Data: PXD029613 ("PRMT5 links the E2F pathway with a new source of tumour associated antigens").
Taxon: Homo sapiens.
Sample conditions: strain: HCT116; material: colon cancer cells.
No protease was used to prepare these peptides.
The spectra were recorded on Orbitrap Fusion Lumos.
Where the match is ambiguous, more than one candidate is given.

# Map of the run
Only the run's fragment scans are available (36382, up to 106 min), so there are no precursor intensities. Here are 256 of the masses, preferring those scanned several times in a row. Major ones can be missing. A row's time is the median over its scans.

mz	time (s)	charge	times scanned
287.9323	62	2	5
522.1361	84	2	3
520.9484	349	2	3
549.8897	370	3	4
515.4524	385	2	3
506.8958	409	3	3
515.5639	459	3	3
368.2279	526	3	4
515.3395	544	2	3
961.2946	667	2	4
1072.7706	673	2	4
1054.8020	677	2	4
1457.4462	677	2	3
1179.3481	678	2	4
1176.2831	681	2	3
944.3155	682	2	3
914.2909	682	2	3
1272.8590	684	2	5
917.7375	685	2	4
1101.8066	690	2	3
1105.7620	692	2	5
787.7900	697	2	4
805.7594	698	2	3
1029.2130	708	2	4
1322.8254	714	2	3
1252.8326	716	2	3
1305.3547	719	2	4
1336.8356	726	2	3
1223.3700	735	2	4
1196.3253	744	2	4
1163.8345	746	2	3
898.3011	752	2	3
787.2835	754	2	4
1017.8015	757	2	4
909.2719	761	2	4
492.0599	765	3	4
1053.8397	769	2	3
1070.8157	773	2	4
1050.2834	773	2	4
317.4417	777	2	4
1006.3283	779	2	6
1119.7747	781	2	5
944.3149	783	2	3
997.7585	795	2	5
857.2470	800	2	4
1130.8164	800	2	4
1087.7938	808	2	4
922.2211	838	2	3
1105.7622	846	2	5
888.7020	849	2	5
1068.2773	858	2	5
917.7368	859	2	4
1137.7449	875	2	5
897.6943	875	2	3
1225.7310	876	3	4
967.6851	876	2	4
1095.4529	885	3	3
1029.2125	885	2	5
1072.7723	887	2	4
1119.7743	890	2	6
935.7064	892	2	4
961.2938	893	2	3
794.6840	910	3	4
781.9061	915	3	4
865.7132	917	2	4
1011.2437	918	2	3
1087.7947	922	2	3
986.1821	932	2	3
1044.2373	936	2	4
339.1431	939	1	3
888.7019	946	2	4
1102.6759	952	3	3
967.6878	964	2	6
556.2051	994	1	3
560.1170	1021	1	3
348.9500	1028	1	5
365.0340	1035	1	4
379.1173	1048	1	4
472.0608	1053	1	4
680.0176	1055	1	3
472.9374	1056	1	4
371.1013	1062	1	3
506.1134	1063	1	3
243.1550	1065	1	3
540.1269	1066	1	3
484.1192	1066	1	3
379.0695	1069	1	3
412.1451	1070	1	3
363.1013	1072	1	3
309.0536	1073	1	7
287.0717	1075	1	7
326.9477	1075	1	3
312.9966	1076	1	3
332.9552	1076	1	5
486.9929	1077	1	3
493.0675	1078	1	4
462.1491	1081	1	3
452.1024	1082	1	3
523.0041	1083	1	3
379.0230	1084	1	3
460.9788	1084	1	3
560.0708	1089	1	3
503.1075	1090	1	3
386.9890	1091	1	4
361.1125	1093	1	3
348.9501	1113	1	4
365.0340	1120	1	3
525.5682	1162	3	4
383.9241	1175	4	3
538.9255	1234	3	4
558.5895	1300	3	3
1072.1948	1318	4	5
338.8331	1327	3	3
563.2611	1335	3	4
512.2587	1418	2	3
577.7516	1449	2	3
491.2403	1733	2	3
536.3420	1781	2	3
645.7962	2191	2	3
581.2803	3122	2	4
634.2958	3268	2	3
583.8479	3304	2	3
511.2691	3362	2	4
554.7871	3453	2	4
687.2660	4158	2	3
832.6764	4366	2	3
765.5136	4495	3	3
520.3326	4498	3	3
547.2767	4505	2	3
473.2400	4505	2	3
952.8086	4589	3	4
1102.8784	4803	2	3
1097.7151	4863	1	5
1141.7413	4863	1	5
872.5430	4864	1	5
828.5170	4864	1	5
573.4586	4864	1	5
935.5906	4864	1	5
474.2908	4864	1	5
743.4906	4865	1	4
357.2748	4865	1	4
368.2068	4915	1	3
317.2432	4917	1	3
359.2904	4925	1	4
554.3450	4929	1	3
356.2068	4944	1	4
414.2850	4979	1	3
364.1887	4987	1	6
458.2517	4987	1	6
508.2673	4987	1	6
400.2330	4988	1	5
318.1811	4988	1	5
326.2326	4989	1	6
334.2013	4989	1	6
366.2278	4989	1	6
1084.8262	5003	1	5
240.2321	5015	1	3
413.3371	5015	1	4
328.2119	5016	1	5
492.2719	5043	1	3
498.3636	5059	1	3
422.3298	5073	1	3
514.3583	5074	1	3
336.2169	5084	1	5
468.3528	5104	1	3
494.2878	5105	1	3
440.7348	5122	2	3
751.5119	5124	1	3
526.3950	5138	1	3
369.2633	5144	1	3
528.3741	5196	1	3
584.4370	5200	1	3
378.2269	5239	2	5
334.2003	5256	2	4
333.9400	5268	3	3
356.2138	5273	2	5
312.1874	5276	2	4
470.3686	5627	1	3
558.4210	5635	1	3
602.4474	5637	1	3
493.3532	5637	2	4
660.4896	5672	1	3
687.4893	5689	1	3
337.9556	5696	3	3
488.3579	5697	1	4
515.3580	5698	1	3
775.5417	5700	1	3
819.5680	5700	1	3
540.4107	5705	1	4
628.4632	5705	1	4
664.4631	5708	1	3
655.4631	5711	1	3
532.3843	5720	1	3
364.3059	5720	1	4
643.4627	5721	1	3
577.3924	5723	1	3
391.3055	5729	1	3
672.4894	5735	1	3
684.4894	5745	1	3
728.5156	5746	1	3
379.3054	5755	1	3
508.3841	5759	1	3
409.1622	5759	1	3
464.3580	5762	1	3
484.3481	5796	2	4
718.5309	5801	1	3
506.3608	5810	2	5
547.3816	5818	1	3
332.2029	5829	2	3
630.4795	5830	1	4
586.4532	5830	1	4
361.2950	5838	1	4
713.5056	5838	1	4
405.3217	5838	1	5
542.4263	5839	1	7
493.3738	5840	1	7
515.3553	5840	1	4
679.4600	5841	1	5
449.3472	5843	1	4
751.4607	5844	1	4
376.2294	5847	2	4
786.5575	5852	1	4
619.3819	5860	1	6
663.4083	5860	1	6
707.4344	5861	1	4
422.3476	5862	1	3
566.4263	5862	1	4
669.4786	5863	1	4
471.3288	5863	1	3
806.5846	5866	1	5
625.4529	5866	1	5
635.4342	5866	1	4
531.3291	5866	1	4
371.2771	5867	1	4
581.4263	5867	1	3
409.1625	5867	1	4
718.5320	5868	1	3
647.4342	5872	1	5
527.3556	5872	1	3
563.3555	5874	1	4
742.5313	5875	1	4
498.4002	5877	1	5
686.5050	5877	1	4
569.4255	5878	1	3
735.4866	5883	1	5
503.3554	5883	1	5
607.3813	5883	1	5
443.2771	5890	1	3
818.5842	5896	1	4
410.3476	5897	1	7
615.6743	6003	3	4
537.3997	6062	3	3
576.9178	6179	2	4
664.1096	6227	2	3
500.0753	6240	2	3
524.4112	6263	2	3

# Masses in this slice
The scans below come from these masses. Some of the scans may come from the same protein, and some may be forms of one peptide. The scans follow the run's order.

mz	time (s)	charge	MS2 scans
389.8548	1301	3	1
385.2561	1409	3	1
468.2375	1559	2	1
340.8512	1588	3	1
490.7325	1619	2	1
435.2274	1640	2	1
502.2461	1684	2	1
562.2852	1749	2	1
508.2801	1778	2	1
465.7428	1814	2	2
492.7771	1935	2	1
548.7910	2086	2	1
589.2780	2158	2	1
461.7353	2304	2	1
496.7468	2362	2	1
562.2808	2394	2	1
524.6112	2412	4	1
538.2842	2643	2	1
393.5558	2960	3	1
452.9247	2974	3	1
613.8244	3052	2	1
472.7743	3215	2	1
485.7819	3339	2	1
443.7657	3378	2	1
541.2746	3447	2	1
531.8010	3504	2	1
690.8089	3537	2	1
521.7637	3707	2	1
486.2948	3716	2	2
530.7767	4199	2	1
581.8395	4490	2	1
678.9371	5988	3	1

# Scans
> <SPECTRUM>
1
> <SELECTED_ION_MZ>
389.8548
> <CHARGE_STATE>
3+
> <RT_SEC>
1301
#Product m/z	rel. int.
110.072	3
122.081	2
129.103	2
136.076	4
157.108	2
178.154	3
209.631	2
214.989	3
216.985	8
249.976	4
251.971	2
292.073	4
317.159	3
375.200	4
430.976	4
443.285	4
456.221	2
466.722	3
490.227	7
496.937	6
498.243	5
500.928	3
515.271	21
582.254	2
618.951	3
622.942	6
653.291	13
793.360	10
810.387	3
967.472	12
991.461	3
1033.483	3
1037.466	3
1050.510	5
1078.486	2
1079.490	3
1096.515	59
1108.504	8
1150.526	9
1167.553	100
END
Peak annotations:
  375.200 y3 +REA
  490.227 y4 +D
  653.291 y5 +Y
  157.108 b2(2+) +RR
  515.271 b4 +SD
  793.360 b6 +YD
  498.243 b4-NH3
  466.722 b7-NH3(2+)
  1167.553 prec
  136.076 Imm-Y
ID: RRSDYDREA
Probability correct: 99%
Source protein: Reticulocalbin-2 (RCN2, Q14257)

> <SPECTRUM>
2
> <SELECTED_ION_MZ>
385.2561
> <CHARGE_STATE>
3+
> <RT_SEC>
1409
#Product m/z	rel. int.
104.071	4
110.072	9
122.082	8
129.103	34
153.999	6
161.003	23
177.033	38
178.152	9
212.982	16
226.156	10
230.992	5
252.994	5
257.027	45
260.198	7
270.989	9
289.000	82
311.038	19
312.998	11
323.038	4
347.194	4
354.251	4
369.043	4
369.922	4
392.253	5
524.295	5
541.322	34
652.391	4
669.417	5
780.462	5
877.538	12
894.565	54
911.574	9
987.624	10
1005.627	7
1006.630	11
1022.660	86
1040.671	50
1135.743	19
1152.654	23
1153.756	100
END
Peak annotations:
  260.198 y2 +KL
  541.322 b4
  669.417 b5 +K
  894.565 b7 +PK
  1022.660 b8 +K
  524.295 b4-NH3
  652.391 b5-NH3
  877.538 b7-NH3
  1005.627 b8-NH3
  1153.756 prec
  354.251 int. KPK
ID: RRLDKPKKL
Probability correct: 99%
Source protein: Insulin-degrading enzyme (IDE, P14735)

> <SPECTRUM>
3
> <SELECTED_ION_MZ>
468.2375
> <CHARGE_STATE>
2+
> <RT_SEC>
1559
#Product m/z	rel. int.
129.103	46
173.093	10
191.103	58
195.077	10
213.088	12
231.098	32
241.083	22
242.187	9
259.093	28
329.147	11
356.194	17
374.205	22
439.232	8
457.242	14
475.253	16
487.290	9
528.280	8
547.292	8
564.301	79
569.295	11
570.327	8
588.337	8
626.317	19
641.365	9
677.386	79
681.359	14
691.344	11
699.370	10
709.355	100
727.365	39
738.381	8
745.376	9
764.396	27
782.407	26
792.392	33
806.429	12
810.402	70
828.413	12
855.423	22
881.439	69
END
Peak annotations:
  191.103 y2 +TA
  564.301 y6
  677.386 y7 +I
  806.429 y8 +E
  259.093 b2 +EE
  745.376 b7
  173.093 y2-H2O
  241.083 b2-H2O
  569.295 b5-H2O
  626.317 b6-H2O
  727.365 b7-H2O
  828.413 b8-H2O
  231.098 a2
  242.187 int. IK
  374.205 int. KSGT
ID: EEIKSGTTA
Probability correct: 99%
Source protein: Midasin (MDN1, Q9NU22)

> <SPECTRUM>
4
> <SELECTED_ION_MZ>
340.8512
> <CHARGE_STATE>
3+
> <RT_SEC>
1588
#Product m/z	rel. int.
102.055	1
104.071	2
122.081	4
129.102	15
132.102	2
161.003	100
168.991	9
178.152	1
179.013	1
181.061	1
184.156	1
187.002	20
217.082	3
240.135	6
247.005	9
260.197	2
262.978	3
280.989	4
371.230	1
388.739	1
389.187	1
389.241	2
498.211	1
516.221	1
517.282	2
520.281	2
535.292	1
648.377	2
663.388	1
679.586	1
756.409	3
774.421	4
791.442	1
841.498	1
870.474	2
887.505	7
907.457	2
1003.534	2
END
Peak annotations:
  132.102 y1 +L
  260.197 y2 +K
  389.241 y3 +E
  520.281 y4 +M
  648.377 y5 +K
  388.739 y6(2+) +K
  371.230 y3-H2O
  887.505 y7-H2O
  217.082 a2
  102.055 Imm-E
ID: DEKKMEKL
Probability correct: 90%
Source protein: Talin-1 (TLN1, Q9Y490)

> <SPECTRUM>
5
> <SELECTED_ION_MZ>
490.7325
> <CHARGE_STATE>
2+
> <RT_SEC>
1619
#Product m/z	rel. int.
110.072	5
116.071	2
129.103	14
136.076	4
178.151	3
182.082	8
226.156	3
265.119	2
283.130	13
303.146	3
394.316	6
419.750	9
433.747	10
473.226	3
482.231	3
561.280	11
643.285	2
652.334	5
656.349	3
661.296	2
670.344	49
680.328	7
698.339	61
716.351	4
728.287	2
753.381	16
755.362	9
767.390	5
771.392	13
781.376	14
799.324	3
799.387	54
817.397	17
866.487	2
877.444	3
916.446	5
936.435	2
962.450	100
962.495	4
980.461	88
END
Peak annotations:
  182.082 y1 +Y
  283.130 y2 +T
  661.296 y6
  817.397 y7 +R
  561.280 b5
  698.339 b6 +H
  799.387 b7 +T
  265.119 y2-H2O
  643.285 y6-H2O
  303.146 b2-NH3
  680.328 b6-H2O
  781.376 b7-H2O
  670.344 a6
  771.392 a7
  980.461 prec
  110.072 Imm-H
  136.076 Imm-Y
ID: YRGPSHTY
Probability correct: 99%
Source protein: Fibronectin type III domain-containing protein 3B (FNDC3B, Q53EP0)

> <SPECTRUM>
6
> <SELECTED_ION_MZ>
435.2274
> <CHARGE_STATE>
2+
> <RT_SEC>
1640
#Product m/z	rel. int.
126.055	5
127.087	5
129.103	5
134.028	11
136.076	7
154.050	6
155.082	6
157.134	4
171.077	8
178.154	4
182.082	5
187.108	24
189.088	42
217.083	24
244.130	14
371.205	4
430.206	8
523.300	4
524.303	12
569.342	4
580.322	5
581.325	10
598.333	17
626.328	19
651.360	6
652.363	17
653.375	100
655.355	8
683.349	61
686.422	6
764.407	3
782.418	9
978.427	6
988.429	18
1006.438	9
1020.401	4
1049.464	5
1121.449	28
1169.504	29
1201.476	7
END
Peak annotations:
  187.108 y2 +PA
  244.130 y3 +G
  653.375 y7
  782.418 y8 +E
  217.083 b2 +SE
  430.206 b4 +GR
  626.328 b6 +PV
  683.349 b7 +G
  764.407 y8-H2O
  189.088 a2
  598.333 a6
  655.355 a7
  127.087 int. GP-CO
  155.082 int. GP
ID: SEGRPVGPA
Probability correct: 99%
Source protein: Carbohydrate deacetylase (YDJC, A8MPS7)

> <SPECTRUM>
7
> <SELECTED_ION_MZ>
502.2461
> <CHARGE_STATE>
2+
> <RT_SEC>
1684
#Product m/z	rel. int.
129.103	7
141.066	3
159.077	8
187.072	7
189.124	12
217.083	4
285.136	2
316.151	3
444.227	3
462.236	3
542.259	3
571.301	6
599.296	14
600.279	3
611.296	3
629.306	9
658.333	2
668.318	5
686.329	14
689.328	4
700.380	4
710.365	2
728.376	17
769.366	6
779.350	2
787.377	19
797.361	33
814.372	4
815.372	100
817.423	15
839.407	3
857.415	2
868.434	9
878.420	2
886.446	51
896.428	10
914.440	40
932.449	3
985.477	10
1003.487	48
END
Peak annotations:
  189.124 y2 +VA
  542.259 y5 +HSE
  689.328 y6 +F
  817.423 y7 +K
  187.072 b2 +GE
  462.236 b4 +KF
  599.296 b5 +H
  686.329 b6 +S
  815.372 b7 +E
  914.440 b8 +V
  444.227 b4-H2O
  668.318 b6-H2O
  797.361 b7-H2O
  896.428 b8-H2O
  159.077 a2
  571.301 a5
  658.333 a6
  787.377 a7
  886.446 a8
  1003.487 prec
  217.083 int. SE
  285.136 int. FH
  316.151 int. SEV
ID: GEKFHSEVA
Probability correct: 99%
Source protein: ADP-ribosylation factor-binding protein GGA2 (GGA2, Q9UJY4)

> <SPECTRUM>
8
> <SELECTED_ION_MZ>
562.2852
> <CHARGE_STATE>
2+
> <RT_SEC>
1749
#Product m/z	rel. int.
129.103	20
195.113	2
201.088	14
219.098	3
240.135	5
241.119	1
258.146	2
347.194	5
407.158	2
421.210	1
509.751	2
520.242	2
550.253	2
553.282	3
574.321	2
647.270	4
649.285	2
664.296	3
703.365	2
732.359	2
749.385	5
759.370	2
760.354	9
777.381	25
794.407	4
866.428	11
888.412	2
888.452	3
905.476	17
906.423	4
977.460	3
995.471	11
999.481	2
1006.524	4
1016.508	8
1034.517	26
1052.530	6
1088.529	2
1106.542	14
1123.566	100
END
Peak annotations:
  219.098 y2 +EA
  347.194 y3 +K
  574.321 y5 +NL
  703.365 y6 +E
  866.428 y7 +Y
  995.471 y8 +E
  258.146 b2 +KE
  421.210 b3 +Y
  550.253 b4 +E
  664.296 b5 +N
  777.381 b6 +L
  905.476 b7 +K
  1034.517 b8 +E
  201.088 y2-H2O
  977.460 y8-H2O
  240.135 b2-H2O
  241.119 b2-NH3
  647.270 b5-NH3
  759.370 b6-H2O
  760.354 b6-NH3
  888.452 b7-NH3
  1016.508 b8-H2O
  749.385 a6
  1006.524 a8
  553.282 prec-H2O(2+)
  1123.566 prec
  407.158 int. YEN
  520.242 int. YENL
ID: KEYENLKEA
Probability correct: 99%
Source protein: E3 ubiquitin-protein ligase TRAIP (TRAIP, Q9BWF2)

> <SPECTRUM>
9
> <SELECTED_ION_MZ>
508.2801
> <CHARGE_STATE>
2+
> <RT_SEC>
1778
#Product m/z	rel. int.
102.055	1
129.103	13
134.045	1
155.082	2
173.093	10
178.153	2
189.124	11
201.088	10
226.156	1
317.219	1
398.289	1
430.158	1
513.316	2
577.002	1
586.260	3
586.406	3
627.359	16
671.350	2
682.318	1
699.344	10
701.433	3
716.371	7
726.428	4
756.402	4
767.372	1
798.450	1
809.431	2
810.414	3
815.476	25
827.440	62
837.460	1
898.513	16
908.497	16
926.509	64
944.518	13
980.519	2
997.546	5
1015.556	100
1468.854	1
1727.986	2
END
Peak annotations:
  189.124 y2 +VA
  317.219 y3 +K
  586.406 y5 +RL
  701.433 y6 +D
  815.476 y7 +N
  944.518 y8 +E
  201.088 b2 +AE
  430.158 b4 +ND
  586.260 b5 +R
  699.344 b6 +L
  827.440 b7 +K
  926.509 b8 +V
  798.450 y7-NH3
  682.318 b6-NH3
  809.431 b7-H2O
  810.414 b7-NH3
  908.497 b8-H2O
  173.093 a2
  671.350 a6
  898.513 a8
  1015.556 prec
  398.289 int. RLK
  513.316 int. DRLK
  102.055 Imm-E
ID: AENDRLKVA
Probability correct: 99%
Source protein: Neuron navigator 1 (NAV1, Q8NEY1)

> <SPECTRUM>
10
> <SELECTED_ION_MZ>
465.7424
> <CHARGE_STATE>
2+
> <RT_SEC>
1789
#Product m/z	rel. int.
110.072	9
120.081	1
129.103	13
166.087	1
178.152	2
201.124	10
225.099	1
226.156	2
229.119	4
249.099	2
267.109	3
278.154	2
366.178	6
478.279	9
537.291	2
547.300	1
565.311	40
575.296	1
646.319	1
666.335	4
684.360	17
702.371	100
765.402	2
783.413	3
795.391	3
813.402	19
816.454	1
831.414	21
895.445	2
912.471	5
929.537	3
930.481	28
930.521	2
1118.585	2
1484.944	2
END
Peak annotations:
  166.087 y1 +F
  478.279 y4 +GRV
  565.311 y5 +S
  702.371 y6 +H
  831.414 y7 +E
  229.119 b2 +VE
  366.178 b3 +H
  666.335 b6 +SGR
  765.402 b7 +V
  547.300 y5-H2O
  684.360 y6-H2O
  813.402 y7-H2O
  201.124 a2
  930.481 prec
  225.099 int. HS
  249.099 int. EH-H2O
  267.109 int. EH
  110.072 Imm-H
  120.081 Imm-F
ID: VEHSGRVF
Probability correct: 99%
Source protein: F-box/WD repeat-containing protein 11 (FBXW11, Q9UKB1) (or a close relative)

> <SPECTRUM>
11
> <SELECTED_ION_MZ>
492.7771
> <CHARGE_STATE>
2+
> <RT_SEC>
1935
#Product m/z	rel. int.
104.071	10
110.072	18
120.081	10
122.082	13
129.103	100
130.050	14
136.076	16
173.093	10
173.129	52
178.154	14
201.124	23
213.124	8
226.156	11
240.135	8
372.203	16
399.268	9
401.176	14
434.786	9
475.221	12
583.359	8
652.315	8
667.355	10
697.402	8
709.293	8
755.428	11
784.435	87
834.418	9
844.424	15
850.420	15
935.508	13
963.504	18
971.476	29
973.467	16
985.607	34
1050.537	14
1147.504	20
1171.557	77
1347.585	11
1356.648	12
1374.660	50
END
Peak annotations:
  583.359 y5
  697.402 y6 +N
  784.435 y7 +S
  201.124 b2 +SL
  173.129 a2
  110.072 Imm-H
ID: SLSNSLHKV
Probability correct: 65%
Could also be: SLSQSVHVK, 25%
More than one peptide fits the precursor and some of the fragments.
Source protein: Tripartite motif-containing protein 59 (TRIM59, Q8IWR1), if the peptide is right

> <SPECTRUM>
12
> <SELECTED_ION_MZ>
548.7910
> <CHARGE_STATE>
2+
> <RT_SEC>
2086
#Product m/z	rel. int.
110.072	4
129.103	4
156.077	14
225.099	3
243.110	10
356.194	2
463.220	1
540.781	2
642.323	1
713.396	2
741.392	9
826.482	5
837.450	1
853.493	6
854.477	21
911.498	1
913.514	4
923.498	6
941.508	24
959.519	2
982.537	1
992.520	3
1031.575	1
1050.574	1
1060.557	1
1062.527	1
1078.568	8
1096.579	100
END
Peak annotations:
  156.077 y1 +H
  243.110 y2 +S
  356.194 y3 +I
  853.493 y7
  982.537 y8 +E
  642.323 b5
  741.392 b6 +V
  854.477 b7 +I
  941.508 b8 +S
  225.099 y2-H2O
  837.450 b7-NH3
  923.498 b8-H2O
  713.396 a6
  826.482 a7
  913.514 a8
  1096.579 prec
  110.072 Imm-H
ID: NEERLVISH
Probability correct: 99%
Source protein: Pecanex-like protein 3 (PCNX3, Q9H6A9)

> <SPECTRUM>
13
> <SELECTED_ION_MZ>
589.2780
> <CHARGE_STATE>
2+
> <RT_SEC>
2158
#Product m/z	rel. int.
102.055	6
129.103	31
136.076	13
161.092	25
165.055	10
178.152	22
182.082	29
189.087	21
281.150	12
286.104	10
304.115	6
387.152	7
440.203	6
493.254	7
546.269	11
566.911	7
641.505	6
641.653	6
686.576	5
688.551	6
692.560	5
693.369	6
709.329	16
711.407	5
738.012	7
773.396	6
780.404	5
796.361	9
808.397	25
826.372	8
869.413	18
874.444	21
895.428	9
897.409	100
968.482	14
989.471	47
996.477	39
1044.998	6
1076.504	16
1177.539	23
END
Peak annotations:
  182.082 y1 +Y
  281.150 y2 +V
  546.269 y5 +HGA
  773.396 y7 +VQ
  874.444 y8 +T
  989.471 y9 +D
  1076.504 y10 +S
  189.087 b2 +TS
  304.115 b3 +D
  826.372 b8
  897.409 b9 +A
  996.477 b10 +V
  286.104 b3-H2O
  387.152 b4-H2O
  440.203 b9-H2O(2+)
  161.092 a2
  869.413 a9
  968.482 a10
  136.076 Imm-Y
ID: TSDTVQHGAVY
Probability correct: 99%
Source protein: Splicing regulator SDE2 (SDE2, Q6IQ49)

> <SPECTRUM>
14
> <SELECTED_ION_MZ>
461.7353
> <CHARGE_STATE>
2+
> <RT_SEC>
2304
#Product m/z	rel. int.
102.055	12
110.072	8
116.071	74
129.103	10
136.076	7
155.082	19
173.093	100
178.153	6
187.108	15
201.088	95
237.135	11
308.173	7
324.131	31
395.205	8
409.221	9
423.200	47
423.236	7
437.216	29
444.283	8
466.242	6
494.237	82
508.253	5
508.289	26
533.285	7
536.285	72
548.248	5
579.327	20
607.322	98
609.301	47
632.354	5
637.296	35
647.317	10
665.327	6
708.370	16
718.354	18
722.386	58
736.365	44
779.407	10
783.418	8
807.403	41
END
Peak annotations:
  116.071 y1 +P
  187.108 y2 +A
  423.236 y4 +HV
  609.301 y6 +GE
  722.386 y7 +I
  201.088 b2 +AE
  637.296 b6
  736.365 b7 +V
  807.403 b8 +A
  718.354 b7-H2O
  173.093 a2
  708.370 a7
  779.407 a8
  237.135 int. HV
  308.173 int. HVA
  324.131 int. GEH
  423.200 int. GEHV
  437.216 int. IGEH
  102.055 Imm-E
  110.072 Imm-H
ID: AEIGEHVAP
Probability correct: 99%
Source protein: Multifunctional protein CAD (CAD, P27708)

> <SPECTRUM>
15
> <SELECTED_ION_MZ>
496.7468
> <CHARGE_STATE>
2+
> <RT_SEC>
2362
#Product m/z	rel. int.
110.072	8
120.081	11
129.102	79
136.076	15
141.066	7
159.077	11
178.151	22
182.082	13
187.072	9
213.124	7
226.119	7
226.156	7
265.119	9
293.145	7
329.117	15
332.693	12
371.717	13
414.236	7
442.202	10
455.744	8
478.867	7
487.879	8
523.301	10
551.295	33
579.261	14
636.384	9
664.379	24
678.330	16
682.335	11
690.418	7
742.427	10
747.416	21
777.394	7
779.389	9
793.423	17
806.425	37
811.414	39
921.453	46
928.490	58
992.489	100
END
Peak annotations:
  182.082 y1 +Y
  329.117 y2 +M[Oxidation]
  442.202 y3 +L
  579.261 y4 +H
  678.330 y5 +V
  806.425 y6 +K
  921.453 y7 +D
  187.072 b2 +AD
  414.236 b4 +KV
  551.295 b5 +H
  664.379 b6 +L
  332.693 b6(2+)
  811.414 b7 +M[Oxidation]
  265.119 y2-CH4SO
  742.427 y6-CH4SO
  747.416 b7-CH4SO
  159.077 a2
  523.301 a5
  636.384 a6
  992.489 prec
  110.072 Imm-H
  136.076 Imm-Y
ID: ADKVHLM[Oxidation]Y
Probability correct: 99%
Source protein: E3 ubiquitin/ISG15 ligase TRIM25 (TRIM25, Q14258)

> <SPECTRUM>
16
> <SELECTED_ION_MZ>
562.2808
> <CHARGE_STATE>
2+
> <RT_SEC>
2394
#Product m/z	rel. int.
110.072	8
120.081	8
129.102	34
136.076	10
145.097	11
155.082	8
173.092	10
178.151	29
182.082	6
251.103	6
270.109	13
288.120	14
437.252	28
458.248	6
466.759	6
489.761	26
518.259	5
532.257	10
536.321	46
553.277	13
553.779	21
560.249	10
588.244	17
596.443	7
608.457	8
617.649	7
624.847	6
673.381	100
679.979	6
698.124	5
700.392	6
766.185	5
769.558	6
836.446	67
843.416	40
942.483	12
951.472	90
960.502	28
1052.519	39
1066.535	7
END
Peak annotations:
  182.082 y1 +Y
  437.252 y3 +RV
  536.321 y4 +V
  673.381 y5 +H
  836.446 y6 +Y
  951.472 y7 +D
  1052.519 y8 +T
  173.092 b2 +AT
  288.120 b3 +D
  588.244 b5 +YH
  843.416 b7 +VR
  942.483 b8 +V
  155.082 b2-H2O
  270.109 b3-H2O
  145.097 a2
  560.249 a5
  553.277 prec-H2O(2+)
  110.072 Imm-H
  136.076 Imm-Y
ID: ATDYHVRVY
Probability correct: 99%
Source protein: Fibronectin type III domain-containing protein 3B (FNDC3B, Q53EP0)

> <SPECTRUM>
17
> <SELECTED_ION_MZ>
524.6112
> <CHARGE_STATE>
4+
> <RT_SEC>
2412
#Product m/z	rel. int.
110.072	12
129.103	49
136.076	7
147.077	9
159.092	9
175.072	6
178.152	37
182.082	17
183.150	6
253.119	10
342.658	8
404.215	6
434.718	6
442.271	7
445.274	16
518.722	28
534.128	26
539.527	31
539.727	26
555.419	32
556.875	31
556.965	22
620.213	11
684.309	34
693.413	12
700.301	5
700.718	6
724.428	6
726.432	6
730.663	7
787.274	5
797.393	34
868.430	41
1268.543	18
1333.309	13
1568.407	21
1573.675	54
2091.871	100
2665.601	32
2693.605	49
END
Peak annotations: no ion series assigned
ID: unassigned

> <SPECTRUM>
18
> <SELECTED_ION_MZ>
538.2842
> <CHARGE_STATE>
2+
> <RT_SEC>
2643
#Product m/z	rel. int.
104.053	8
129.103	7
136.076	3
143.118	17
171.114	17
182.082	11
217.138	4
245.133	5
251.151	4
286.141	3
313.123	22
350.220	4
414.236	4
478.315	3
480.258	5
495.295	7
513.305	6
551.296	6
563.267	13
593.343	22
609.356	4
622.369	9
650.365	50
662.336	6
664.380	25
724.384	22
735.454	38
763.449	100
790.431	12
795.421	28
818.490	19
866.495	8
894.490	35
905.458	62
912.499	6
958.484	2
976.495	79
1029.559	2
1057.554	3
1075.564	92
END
Compared with scan 15, the neutral mass is about 83.07 Da heavier. Shared peaks include that scan's y1. Moved by the same mass: scan 15's b7 to 894.490 (b8 here), y4 to 662.336 (y5 here).
Peak annotations:
  182.082 y1 +Y
  313.123 y2 +M
  563.267 y4 +HL
  662.336 y5 +V
  790.431 y6 +K
  905.458 y7 +D
  976.495 y8 +A
  171.114 b2 +VA
  286.141 b3 +D
  414.236 b4 +K
  513.305 b5 +V
  650.365 b6 +H
  763.449 b7 +L
  894.490 b8 +M
  958.484 y8-H2O
  495.295 b5-H2O
  143.118 a2
  622.369 a6
  735.454 a7
  866.495 a8
  1075.564 prec
  217.138 int. LM-CO
  245.133 int. LM
  251.151 int. HL
  350.220 int. VHL
  478.315 int. KVHL
  480.258 int. DKVH
  104.053 Imm-M
  136.076 Imm-Y
ID: VADKVHLMY
Probability correct: 99%
Source protein: E3 ubiquitin/ISG15 ligase TRIM25 (TRIM25, Q14258)

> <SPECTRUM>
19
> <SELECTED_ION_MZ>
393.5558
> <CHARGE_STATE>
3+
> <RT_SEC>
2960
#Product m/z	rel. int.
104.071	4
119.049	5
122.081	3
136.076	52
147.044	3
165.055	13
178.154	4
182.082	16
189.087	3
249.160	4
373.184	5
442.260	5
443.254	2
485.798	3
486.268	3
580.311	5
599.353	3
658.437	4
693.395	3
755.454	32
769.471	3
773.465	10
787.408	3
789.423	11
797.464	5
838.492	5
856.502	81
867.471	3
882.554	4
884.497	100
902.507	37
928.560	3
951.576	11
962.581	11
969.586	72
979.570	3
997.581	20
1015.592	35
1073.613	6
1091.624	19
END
Peak annotations:
  182.082 y1 +Y
  580.311 y4 +REL
  693.395 y5 +L
  962.581 y7 +RL
  1091.624 y8 +E
  373.184 b3 +SER
  486.268 b4 +L
  599.353 b5 +L
  755.454 b6 +R
  884.497 b7 +E
  997.581 b8 +L
  1073.613 y8-H2O
  867.471 b7-NH3
  979.570 b8-H2O
  189.087 a2
  856.502 a7
  969.586 a8
  136.076 Imm-Y
ID: SERLLRELY
Probability correct: 99%
Source protein: Asparagine synthetase [glutamine-hydrolyzing] (ASNS, P08243)

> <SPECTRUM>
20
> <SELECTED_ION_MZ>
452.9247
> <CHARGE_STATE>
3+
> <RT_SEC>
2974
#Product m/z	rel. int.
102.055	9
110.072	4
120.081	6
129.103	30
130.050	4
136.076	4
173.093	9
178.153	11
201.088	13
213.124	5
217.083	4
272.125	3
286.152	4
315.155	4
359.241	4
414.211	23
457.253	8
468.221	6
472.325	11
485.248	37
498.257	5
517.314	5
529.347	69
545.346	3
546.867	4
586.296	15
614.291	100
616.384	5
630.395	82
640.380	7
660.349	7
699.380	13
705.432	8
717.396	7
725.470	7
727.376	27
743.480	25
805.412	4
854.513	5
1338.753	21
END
Peak annotations:
  359.241 y3 +RLA
  472.325 y4 +L
  529.347 y5 +G
  630.395 y6 +T
  743.480 y7 +L
  286.152 b2 +RE
  414.211 b3 +Q
  485.248 b4 +A
  614.291 b5 +E
  727.376 b6 +L
  725.470 y7-H2O
  854.513 y8-H2O
  468.221 b4-NH3
  457.253 a4
  586.296 a5
  699.380 a6
  173.093 int. AE-CO
  201.088 int. AE
  102.055 Imm-E
ID: REQAELTGLRLA
Probability correct: 99%
Source protein: Serine/threonine-protein phosphatase PGAM5, mitochondrial (PGAM5, Q96HS1)

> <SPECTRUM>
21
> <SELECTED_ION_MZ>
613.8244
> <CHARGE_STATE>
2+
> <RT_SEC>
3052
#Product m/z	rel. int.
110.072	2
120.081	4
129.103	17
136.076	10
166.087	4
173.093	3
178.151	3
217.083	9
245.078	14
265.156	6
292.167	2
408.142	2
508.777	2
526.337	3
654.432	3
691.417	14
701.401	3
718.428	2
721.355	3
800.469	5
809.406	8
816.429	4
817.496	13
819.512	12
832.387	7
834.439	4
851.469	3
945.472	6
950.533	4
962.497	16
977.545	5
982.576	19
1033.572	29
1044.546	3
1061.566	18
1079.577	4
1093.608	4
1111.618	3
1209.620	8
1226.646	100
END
Peak annotations:
  166.087 y1 +F
  265.156 y2 +V
  691.417 y6
  819.512 y7 +K
  982.576 y8 +Y
  1111.618 y9 +E
  245.078 b2 +DE
  408.142 b3 +Y
  721.355 b6 +KGK
  834.439 b7 +L
  962.497 b8 +Q
  1061.566 b9 +V
  1093.608 y9-H2O
  816.429 b7-H2O
  945.472 b8-NH3
  1044.546 b9-NH3
  217.083 a2
  1033.572 a9
  1226.646 prec
  292.167 int. YK
  120.081 Imm-F
  136.076 Imm-Y
ID: DEYKGKLQVF
Probability correct: 99%
Source protein: Inositol 1,4,5-trisphosphate-gated calcium channel ITPR3 (ITPR3, Q14573)

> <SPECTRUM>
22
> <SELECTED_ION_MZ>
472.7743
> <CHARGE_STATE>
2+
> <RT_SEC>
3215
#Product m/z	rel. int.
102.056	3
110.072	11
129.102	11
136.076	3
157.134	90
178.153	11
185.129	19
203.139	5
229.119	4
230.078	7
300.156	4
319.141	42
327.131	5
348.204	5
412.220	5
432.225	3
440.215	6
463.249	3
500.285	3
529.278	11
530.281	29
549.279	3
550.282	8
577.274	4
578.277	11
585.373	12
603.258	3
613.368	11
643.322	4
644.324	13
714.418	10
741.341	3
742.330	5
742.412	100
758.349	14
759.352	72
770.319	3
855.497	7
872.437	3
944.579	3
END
Peak annotations:
  203.139 y2 +IA
  500.285 b4
  613.368 b5 +I
  742.412 b6 +E
  855.497 b7 +I
  585.373 a5
  714.418 a6
  102.056 Imm-E
ID: TERLIEIA
Probability correct: 50%
Could also be: KNKELEIA, 45%
More than one peptide fits the precursor and some of the fragments.
Source protein: Laminin subunit gamma-1 (LAMC1, P11047), if the peptide is right
Another precursor seems to contribute: AIDNPLHY/2 at m/z 471.74, with b2 185.129, b3 300.156, y2 319.141, y3 432.225, y4 529.278, y5 643.322, y6 758.349

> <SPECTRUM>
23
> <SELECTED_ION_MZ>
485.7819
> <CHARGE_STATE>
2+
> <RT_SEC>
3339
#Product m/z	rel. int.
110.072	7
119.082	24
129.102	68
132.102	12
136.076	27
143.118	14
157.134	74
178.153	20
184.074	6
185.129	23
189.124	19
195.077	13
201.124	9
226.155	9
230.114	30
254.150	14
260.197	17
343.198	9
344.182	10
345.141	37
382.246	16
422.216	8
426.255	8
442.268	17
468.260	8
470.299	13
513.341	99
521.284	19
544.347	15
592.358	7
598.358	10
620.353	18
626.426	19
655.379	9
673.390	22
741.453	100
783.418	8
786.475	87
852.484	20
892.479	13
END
Peak annotations:
  132.102 y1 +L
  260.197 y2 +K
  513.341 y5 +PGV
  626.426 y6 +L
  741.453 y7 +D
  230.114 b2 +TQ
  345.141 b3 +D
  852.484 y8-NH3
  426.255 y8-H2O(2+)
  254.150 int. PGV
  382.246 int. PGVK
ID: TQDLPGVKL
Probability correct: 99%
Source protein: Small ribosomal subunit protein uS12m (MRPS12, O15235)

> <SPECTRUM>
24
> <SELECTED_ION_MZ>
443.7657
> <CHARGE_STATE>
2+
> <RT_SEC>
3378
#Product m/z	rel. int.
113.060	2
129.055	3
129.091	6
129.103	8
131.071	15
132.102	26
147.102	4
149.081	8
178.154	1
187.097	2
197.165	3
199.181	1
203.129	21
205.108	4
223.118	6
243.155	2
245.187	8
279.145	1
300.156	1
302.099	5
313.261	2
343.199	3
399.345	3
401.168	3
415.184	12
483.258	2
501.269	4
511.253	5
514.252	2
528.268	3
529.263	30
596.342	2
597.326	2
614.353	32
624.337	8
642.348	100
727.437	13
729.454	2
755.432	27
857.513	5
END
Peak annotations:
  132.102 y1 +L
  245.187 y2 +I
  343.199 b3 +KVD
  529.263 b5 +GE
  642.348 b6 +I
  755.432 b7 +I
  511.253 b5-H2O
  624.337 b6-H2O
  501.269 a5
  614.353 a6
  727.437 a7
  300.156 int. GEI
  302.099 int. DGE
  401.168 int. VDGE
  415.184 int. DGEI
ID: KVDGEIIL
Probability correct: 95%
Source protein: Asparagine synthetase [glutamine-hydrolyzing] (ASNS, P08243)

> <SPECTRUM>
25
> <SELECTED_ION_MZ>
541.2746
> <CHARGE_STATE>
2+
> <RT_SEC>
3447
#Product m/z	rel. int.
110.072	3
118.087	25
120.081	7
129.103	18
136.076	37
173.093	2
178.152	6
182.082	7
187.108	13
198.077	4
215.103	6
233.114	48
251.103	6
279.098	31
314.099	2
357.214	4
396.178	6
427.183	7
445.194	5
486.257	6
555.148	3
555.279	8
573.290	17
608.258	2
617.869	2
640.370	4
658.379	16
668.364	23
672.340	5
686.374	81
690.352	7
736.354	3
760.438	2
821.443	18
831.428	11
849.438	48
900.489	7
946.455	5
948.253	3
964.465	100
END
Peak annotations:
  118.087 y1 +V
  233.114 y2 +D
  396.178 y3 +Y
  357.214 b3 +KLD
  486.257 b4 +E
  573.290 b5 +S
  686.374 b6 +I
  849.438 b7 +Y
  964.465 b8 +D
  215.103 y2-H2O
  555.279 b5-H2O
  668.364 b6-H2O
  831.428 b7-H2O
  946.455 b8-H2O
  658.379 a6
  821.443 a7
  251.103 int. YD-CO
  279.098 int. YD
  445.194 int. LDES
  136.076 Imm-Y
ID: KLDESIYDV
Probability correct: 99%
Source protein: Striatin-3 (STRN3, Q13033)

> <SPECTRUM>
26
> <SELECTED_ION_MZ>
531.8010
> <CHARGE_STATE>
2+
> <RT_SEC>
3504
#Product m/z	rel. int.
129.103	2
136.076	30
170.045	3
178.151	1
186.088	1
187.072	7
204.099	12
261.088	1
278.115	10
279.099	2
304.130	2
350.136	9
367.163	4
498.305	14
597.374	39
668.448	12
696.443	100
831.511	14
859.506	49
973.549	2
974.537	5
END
Peak annotations:
  204.099 y2 +NA
  367.163 y3 +Y
  498.305 b4
  597.374 b5 +V
  696.443 b6 +V
  859.506 b7 +Y
  973.549 b8 +N
  186.088 y2-H2O
  187.072 y2-NH3
  350.136 y3-NH3
  668.448 a6
  831.511 a7
  278.115 int. YN
  136.076 Imm-Y
ID: RIIDVVYNA
Probability correct: 99%
Source protein: Small ribosomal subunit protein eS8 (RPS8, P62241)

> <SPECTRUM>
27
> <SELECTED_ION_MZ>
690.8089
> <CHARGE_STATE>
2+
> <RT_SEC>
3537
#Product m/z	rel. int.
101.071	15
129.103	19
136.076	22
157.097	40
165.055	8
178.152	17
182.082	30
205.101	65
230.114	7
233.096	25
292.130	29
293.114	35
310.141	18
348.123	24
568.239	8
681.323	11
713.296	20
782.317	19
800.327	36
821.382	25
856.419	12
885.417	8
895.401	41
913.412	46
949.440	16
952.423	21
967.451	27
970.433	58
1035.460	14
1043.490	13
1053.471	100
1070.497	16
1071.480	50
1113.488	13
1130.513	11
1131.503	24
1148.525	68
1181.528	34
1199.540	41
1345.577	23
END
Peak annotations:
  182.082 y1 +Y
  310.141 y2 +Q
  1148.525 y10
  233.096 b2 +TM
  348.123 b3 +D
  713.296 b6 +LDH
  800.327 b7 +S
  913.412 b8 +I
  970.433 b9 +G
  1071.480 b10 +T
  1199.540 b11 +Q
  292.130 y2-H2O
  293.114 y2-NH3
  1130.513 y10-H2O
  1131.503 y10-NH3
  782.317 b7-H2O
  895.401 b8-H2O
  952.423 b9-H2O
  1053.471 b10-H2O
  1181.528 b11-H2O
  205.101 a2
  885.417 a8
  1043.490 a10
  230.114 int. TQ
  101.071 Imm-Q
  136.076 Imm-Y
ID: TMDLDHSIGTQY
Probability correct: 99%
Source protein: TOX high mobility group box family member 4 (TOX4, O94842)

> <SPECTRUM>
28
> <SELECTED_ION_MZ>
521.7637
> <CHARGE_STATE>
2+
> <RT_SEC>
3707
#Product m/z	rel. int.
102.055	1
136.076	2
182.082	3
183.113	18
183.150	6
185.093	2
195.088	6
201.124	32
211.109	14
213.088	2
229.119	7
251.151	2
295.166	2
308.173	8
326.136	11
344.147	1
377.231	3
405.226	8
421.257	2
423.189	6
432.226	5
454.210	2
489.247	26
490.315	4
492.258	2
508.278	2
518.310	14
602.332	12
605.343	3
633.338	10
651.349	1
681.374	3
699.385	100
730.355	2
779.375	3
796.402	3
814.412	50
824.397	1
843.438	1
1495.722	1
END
Peak annotations:
  182.082 y1 +Y
  295.166 y2 +L
  432.226 y3 +H
  489.247 y4 +G
  602.332 y5 +I
  699.385 y6 +P
  814.412 y7 +D
  229.119 b2 +EV
  344.147 b3 +D
  796.402 y7-H2O
  211.109 b2-H2O
  326.136 b3-H2O
  423.189 b4-H2O
  730.355 b7-H2O
  843.438 b8-H2O
  102.055 a1
  201.124 a2
  185.093 int. DP-CO
  195.088 int. GH
  213.088 int. DP
  251.151 int. HL
  308.173 int. IGH
  405.226 int. PIGH
  421.257 int. IGHL
  518.310 int. PIGHL
  136.076 Imm-Y
ID: EVDPIGHLY
Probability correct: 99%
Source protein: Melanoma-associated antigen 3 (MAGEA3, P43357)

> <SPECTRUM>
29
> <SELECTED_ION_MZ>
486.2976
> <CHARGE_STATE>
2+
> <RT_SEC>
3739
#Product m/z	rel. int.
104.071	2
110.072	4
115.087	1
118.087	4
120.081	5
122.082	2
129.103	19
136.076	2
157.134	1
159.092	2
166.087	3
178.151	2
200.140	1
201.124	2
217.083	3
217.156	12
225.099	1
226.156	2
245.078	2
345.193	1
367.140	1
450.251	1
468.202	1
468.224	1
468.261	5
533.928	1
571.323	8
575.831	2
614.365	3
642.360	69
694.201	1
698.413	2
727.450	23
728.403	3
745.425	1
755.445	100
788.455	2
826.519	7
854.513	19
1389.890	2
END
Peak annotations:
  118.087 y1 +V
  217.156 y2 +V
  571.323 b5
  642.360 b6 +A
  755.445 b7 +I
  854.513 b8 +V
  614.365 a6
  727.450 a7
  826.519 a8
ID: RLDSVAIVV
Probability correct: 98%
Source protein: Ran-binding protein 17 (RANBP17, Q9H2T7)

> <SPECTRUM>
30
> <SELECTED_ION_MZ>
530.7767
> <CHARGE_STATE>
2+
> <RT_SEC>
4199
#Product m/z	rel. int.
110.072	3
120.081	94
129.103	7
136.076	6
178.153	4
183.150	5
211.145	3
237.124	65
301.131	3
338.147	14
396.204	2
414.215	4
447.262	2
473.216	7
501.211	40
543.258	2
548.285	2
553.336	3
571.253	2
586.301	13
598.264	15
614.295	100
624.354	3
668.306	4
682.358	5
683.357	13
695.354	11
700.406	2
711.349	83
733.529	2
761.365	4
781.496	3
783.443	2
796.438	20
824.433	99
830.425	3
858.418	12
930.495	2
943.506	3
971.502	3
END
Peak annotations:
  237.124 y2 +FA
  447.262 y4 +PI
  338.147 b3 +AEH
  501.211 b4 +Y
  614.295 b5 +L
  711.349 b6 +P
  824.433 b7 +I
  971.502 b8 +F
  473.216 a4
  586.301 a5
  683.357 a6
  796.438 a7
  943.506 a8
  183.150 int. LP-CO
  211.145 int. LP
  301.131 int. HY
  414.215 int. HYL
  543.258 int. EHYL
  110.072 Imm-H
  120.081 Imm-F
  136.076 Imm-Y
ID: AEHYLPIFA
Probability correct: 99%
Source protein: E3 ubiquitin-protein ligase LRSAM1 (LRSAM1, Q6UWE0)

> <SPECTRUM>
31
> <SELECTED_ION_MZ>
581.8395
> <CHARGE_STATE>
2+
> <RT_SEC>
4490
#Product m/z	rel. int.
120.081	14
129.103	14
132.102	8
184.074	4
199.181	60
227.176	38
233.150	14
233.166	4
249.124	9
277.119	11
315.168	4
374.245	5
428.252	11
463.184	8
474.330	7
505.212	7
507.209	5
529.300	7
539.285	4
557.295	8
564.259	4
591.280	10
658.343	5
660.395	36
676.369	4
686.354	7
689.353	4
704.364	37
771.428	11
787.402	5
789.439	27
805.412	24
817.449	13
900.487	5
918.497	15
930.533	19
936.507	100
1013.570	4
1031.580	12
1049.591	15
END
Peak annotations:
  132.102 y1 +I
  233.150 y2 +T
  474.330 y4 +KI
  660.395 y6 +GE
  789.439 y7 +E
  936.507 y8 +F
  1049.591 y9 +L
  227.176 b2 +LL
  374.245 b3 +F
  689.353 b6 +EGE
  817.449 b7 +K
  930.533 b8 +I
  1031.580 b9 +T
  771.428 y7-H2O
  918.497 y8-H2O
  1013.570 b9-H2O
  199.181 a2
  249.124 int. FE-CO
  277.119 int. FE
  315.168 int. GEK
  428.252 int. GEKI
  463.184 int. FEGE
  120.081 Imm-F
ID: LLFEGEKITI
Probability correct: 99%
Source protein: DNA-directed RNA polymerase II subunit RPB11-b2 (POLR2J3, Q9H1A7) (or a close relative)

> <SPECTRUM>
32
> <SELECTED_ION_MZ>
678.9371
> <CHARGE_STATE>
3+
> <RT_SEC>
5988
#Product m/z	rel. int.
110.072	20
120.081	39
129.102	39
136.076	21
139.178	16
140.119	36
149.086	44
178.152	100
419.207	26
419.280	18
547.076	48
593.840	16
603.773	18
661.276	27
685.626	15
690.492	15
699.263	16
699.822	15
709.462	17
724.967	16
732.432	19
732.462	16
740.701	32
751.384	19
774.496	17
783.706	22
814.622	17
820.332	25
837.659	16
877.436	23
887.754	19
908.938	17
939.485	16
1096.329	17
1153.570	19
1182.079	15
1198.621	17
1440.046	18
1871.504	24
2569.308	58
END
Peak annotations: no ion series assigned
ID: no confident match

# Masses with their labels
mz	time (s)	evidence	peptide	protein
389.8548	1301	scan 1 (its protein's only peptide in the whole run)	RRSDYDREA	RCN2 (rests on one peptide)
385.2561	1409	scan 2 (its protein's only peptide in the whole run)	RRLDKPKKL	IDE (rests on one peptide)
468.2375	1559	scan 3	EEIKSGTTA	MDN1
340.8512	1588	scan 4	DEKKMEKL	TLN1
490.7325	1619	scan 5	YRGPSHTY	FNDC3B
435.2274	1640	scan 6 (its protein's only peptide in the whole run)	SEGRPVGPA	YDJC (rests on one peptide)
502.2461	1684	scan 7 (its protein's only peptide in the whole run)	GEKFHSEVA	GGA2 (rests on one peptide)
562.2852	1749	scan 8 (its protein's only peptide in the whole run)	KEYENLKEA	TRAIP (rests on one peptide)
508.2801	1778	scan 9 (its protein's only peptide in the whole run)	AENDRLKVA	NAV1 (rests on one peptide)
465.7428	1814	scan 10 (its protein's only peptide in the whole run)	VEHSGRVF	FBXW11 (or a close relative) (rests on one peptide)
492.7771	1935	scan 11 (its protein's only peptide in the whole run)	SLSNSLHKV (uncertain)	TRIM59, if the peptide is right (rests on one peptide)
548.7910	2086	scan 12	NEERLVISH	PCNX3
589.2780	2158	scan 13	TSDTVQHGAVY	SDE2
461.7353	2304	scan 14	AEIGEHVAP	CAD
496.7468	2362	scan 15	ADKVHLM[Oxidation]Y	TRIM25
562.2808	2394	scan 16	ATDYHVRVY	FNDC3B
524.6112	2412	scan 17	unassigned	-
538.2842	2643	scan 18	VADKVHLMY	TRIM25
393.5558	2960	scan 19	SERLLRELY	ASNS
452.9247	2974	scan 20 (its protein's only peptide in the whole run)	REQAELTGLRLA	PGAM5 (rests on one peptide)
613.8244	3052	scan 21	DEYKGKLQVF	ITPR3
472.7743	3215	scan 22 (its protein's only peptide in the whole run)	TERLIEIA (uncertain)	LAMC1, if the peptide is right (rests on one peptide)
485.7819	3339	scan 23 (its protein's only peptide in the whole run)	TQDLPGVKL	MRPS12 (rests on one peptide)
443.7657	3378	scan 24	KVDGEIIL	ASNS
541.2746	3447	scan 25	KLDESIYDV	STRN3
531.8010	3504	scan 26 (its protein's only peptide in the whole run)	RIIDVVYNA	RPS8 (rests on one peptide)
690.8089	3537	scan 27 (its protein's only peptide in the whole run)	TMDLDHSIGTQY	TOX4 (rests on one peptide)
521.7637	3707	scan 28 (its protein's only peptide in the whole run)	EVDPIGHLY	MAGEA3 (rests on one peptide)
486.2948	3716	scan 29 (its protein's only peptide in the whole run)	RLDSVAIVV	RANBP17 (rests on one peptide)
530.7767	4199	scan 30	AEHYLPIFA	LRSAM1
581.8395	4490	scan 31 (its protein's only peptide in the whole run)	LLFEGEKITI	POLR2J3 (or a close relative) (rests on one peptide)
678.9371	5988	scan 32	unassigned	-

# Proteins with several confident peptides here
- Scans 5 and 16: 2 peptides of Fibronectin type III domain-containing protein 3B (FNDC3B, Q53EP0). These scans cover residues 348-356 and 1008-1015 of its 1204 residues.
- Scans 15 and 18: 2 peptides of E3 ubiquitin/ISG15 ligase TRIM25 (TRIM25, Q14258). These scans cover residues 593-601 of its 630 residues.
- Scans 19 and 24: 2 peptides of Asparagine synthetase [glutamine-hydrolyzing] (ASNS, P08243). These scans cover residues 95-102 and 390-398 of its 561 residues.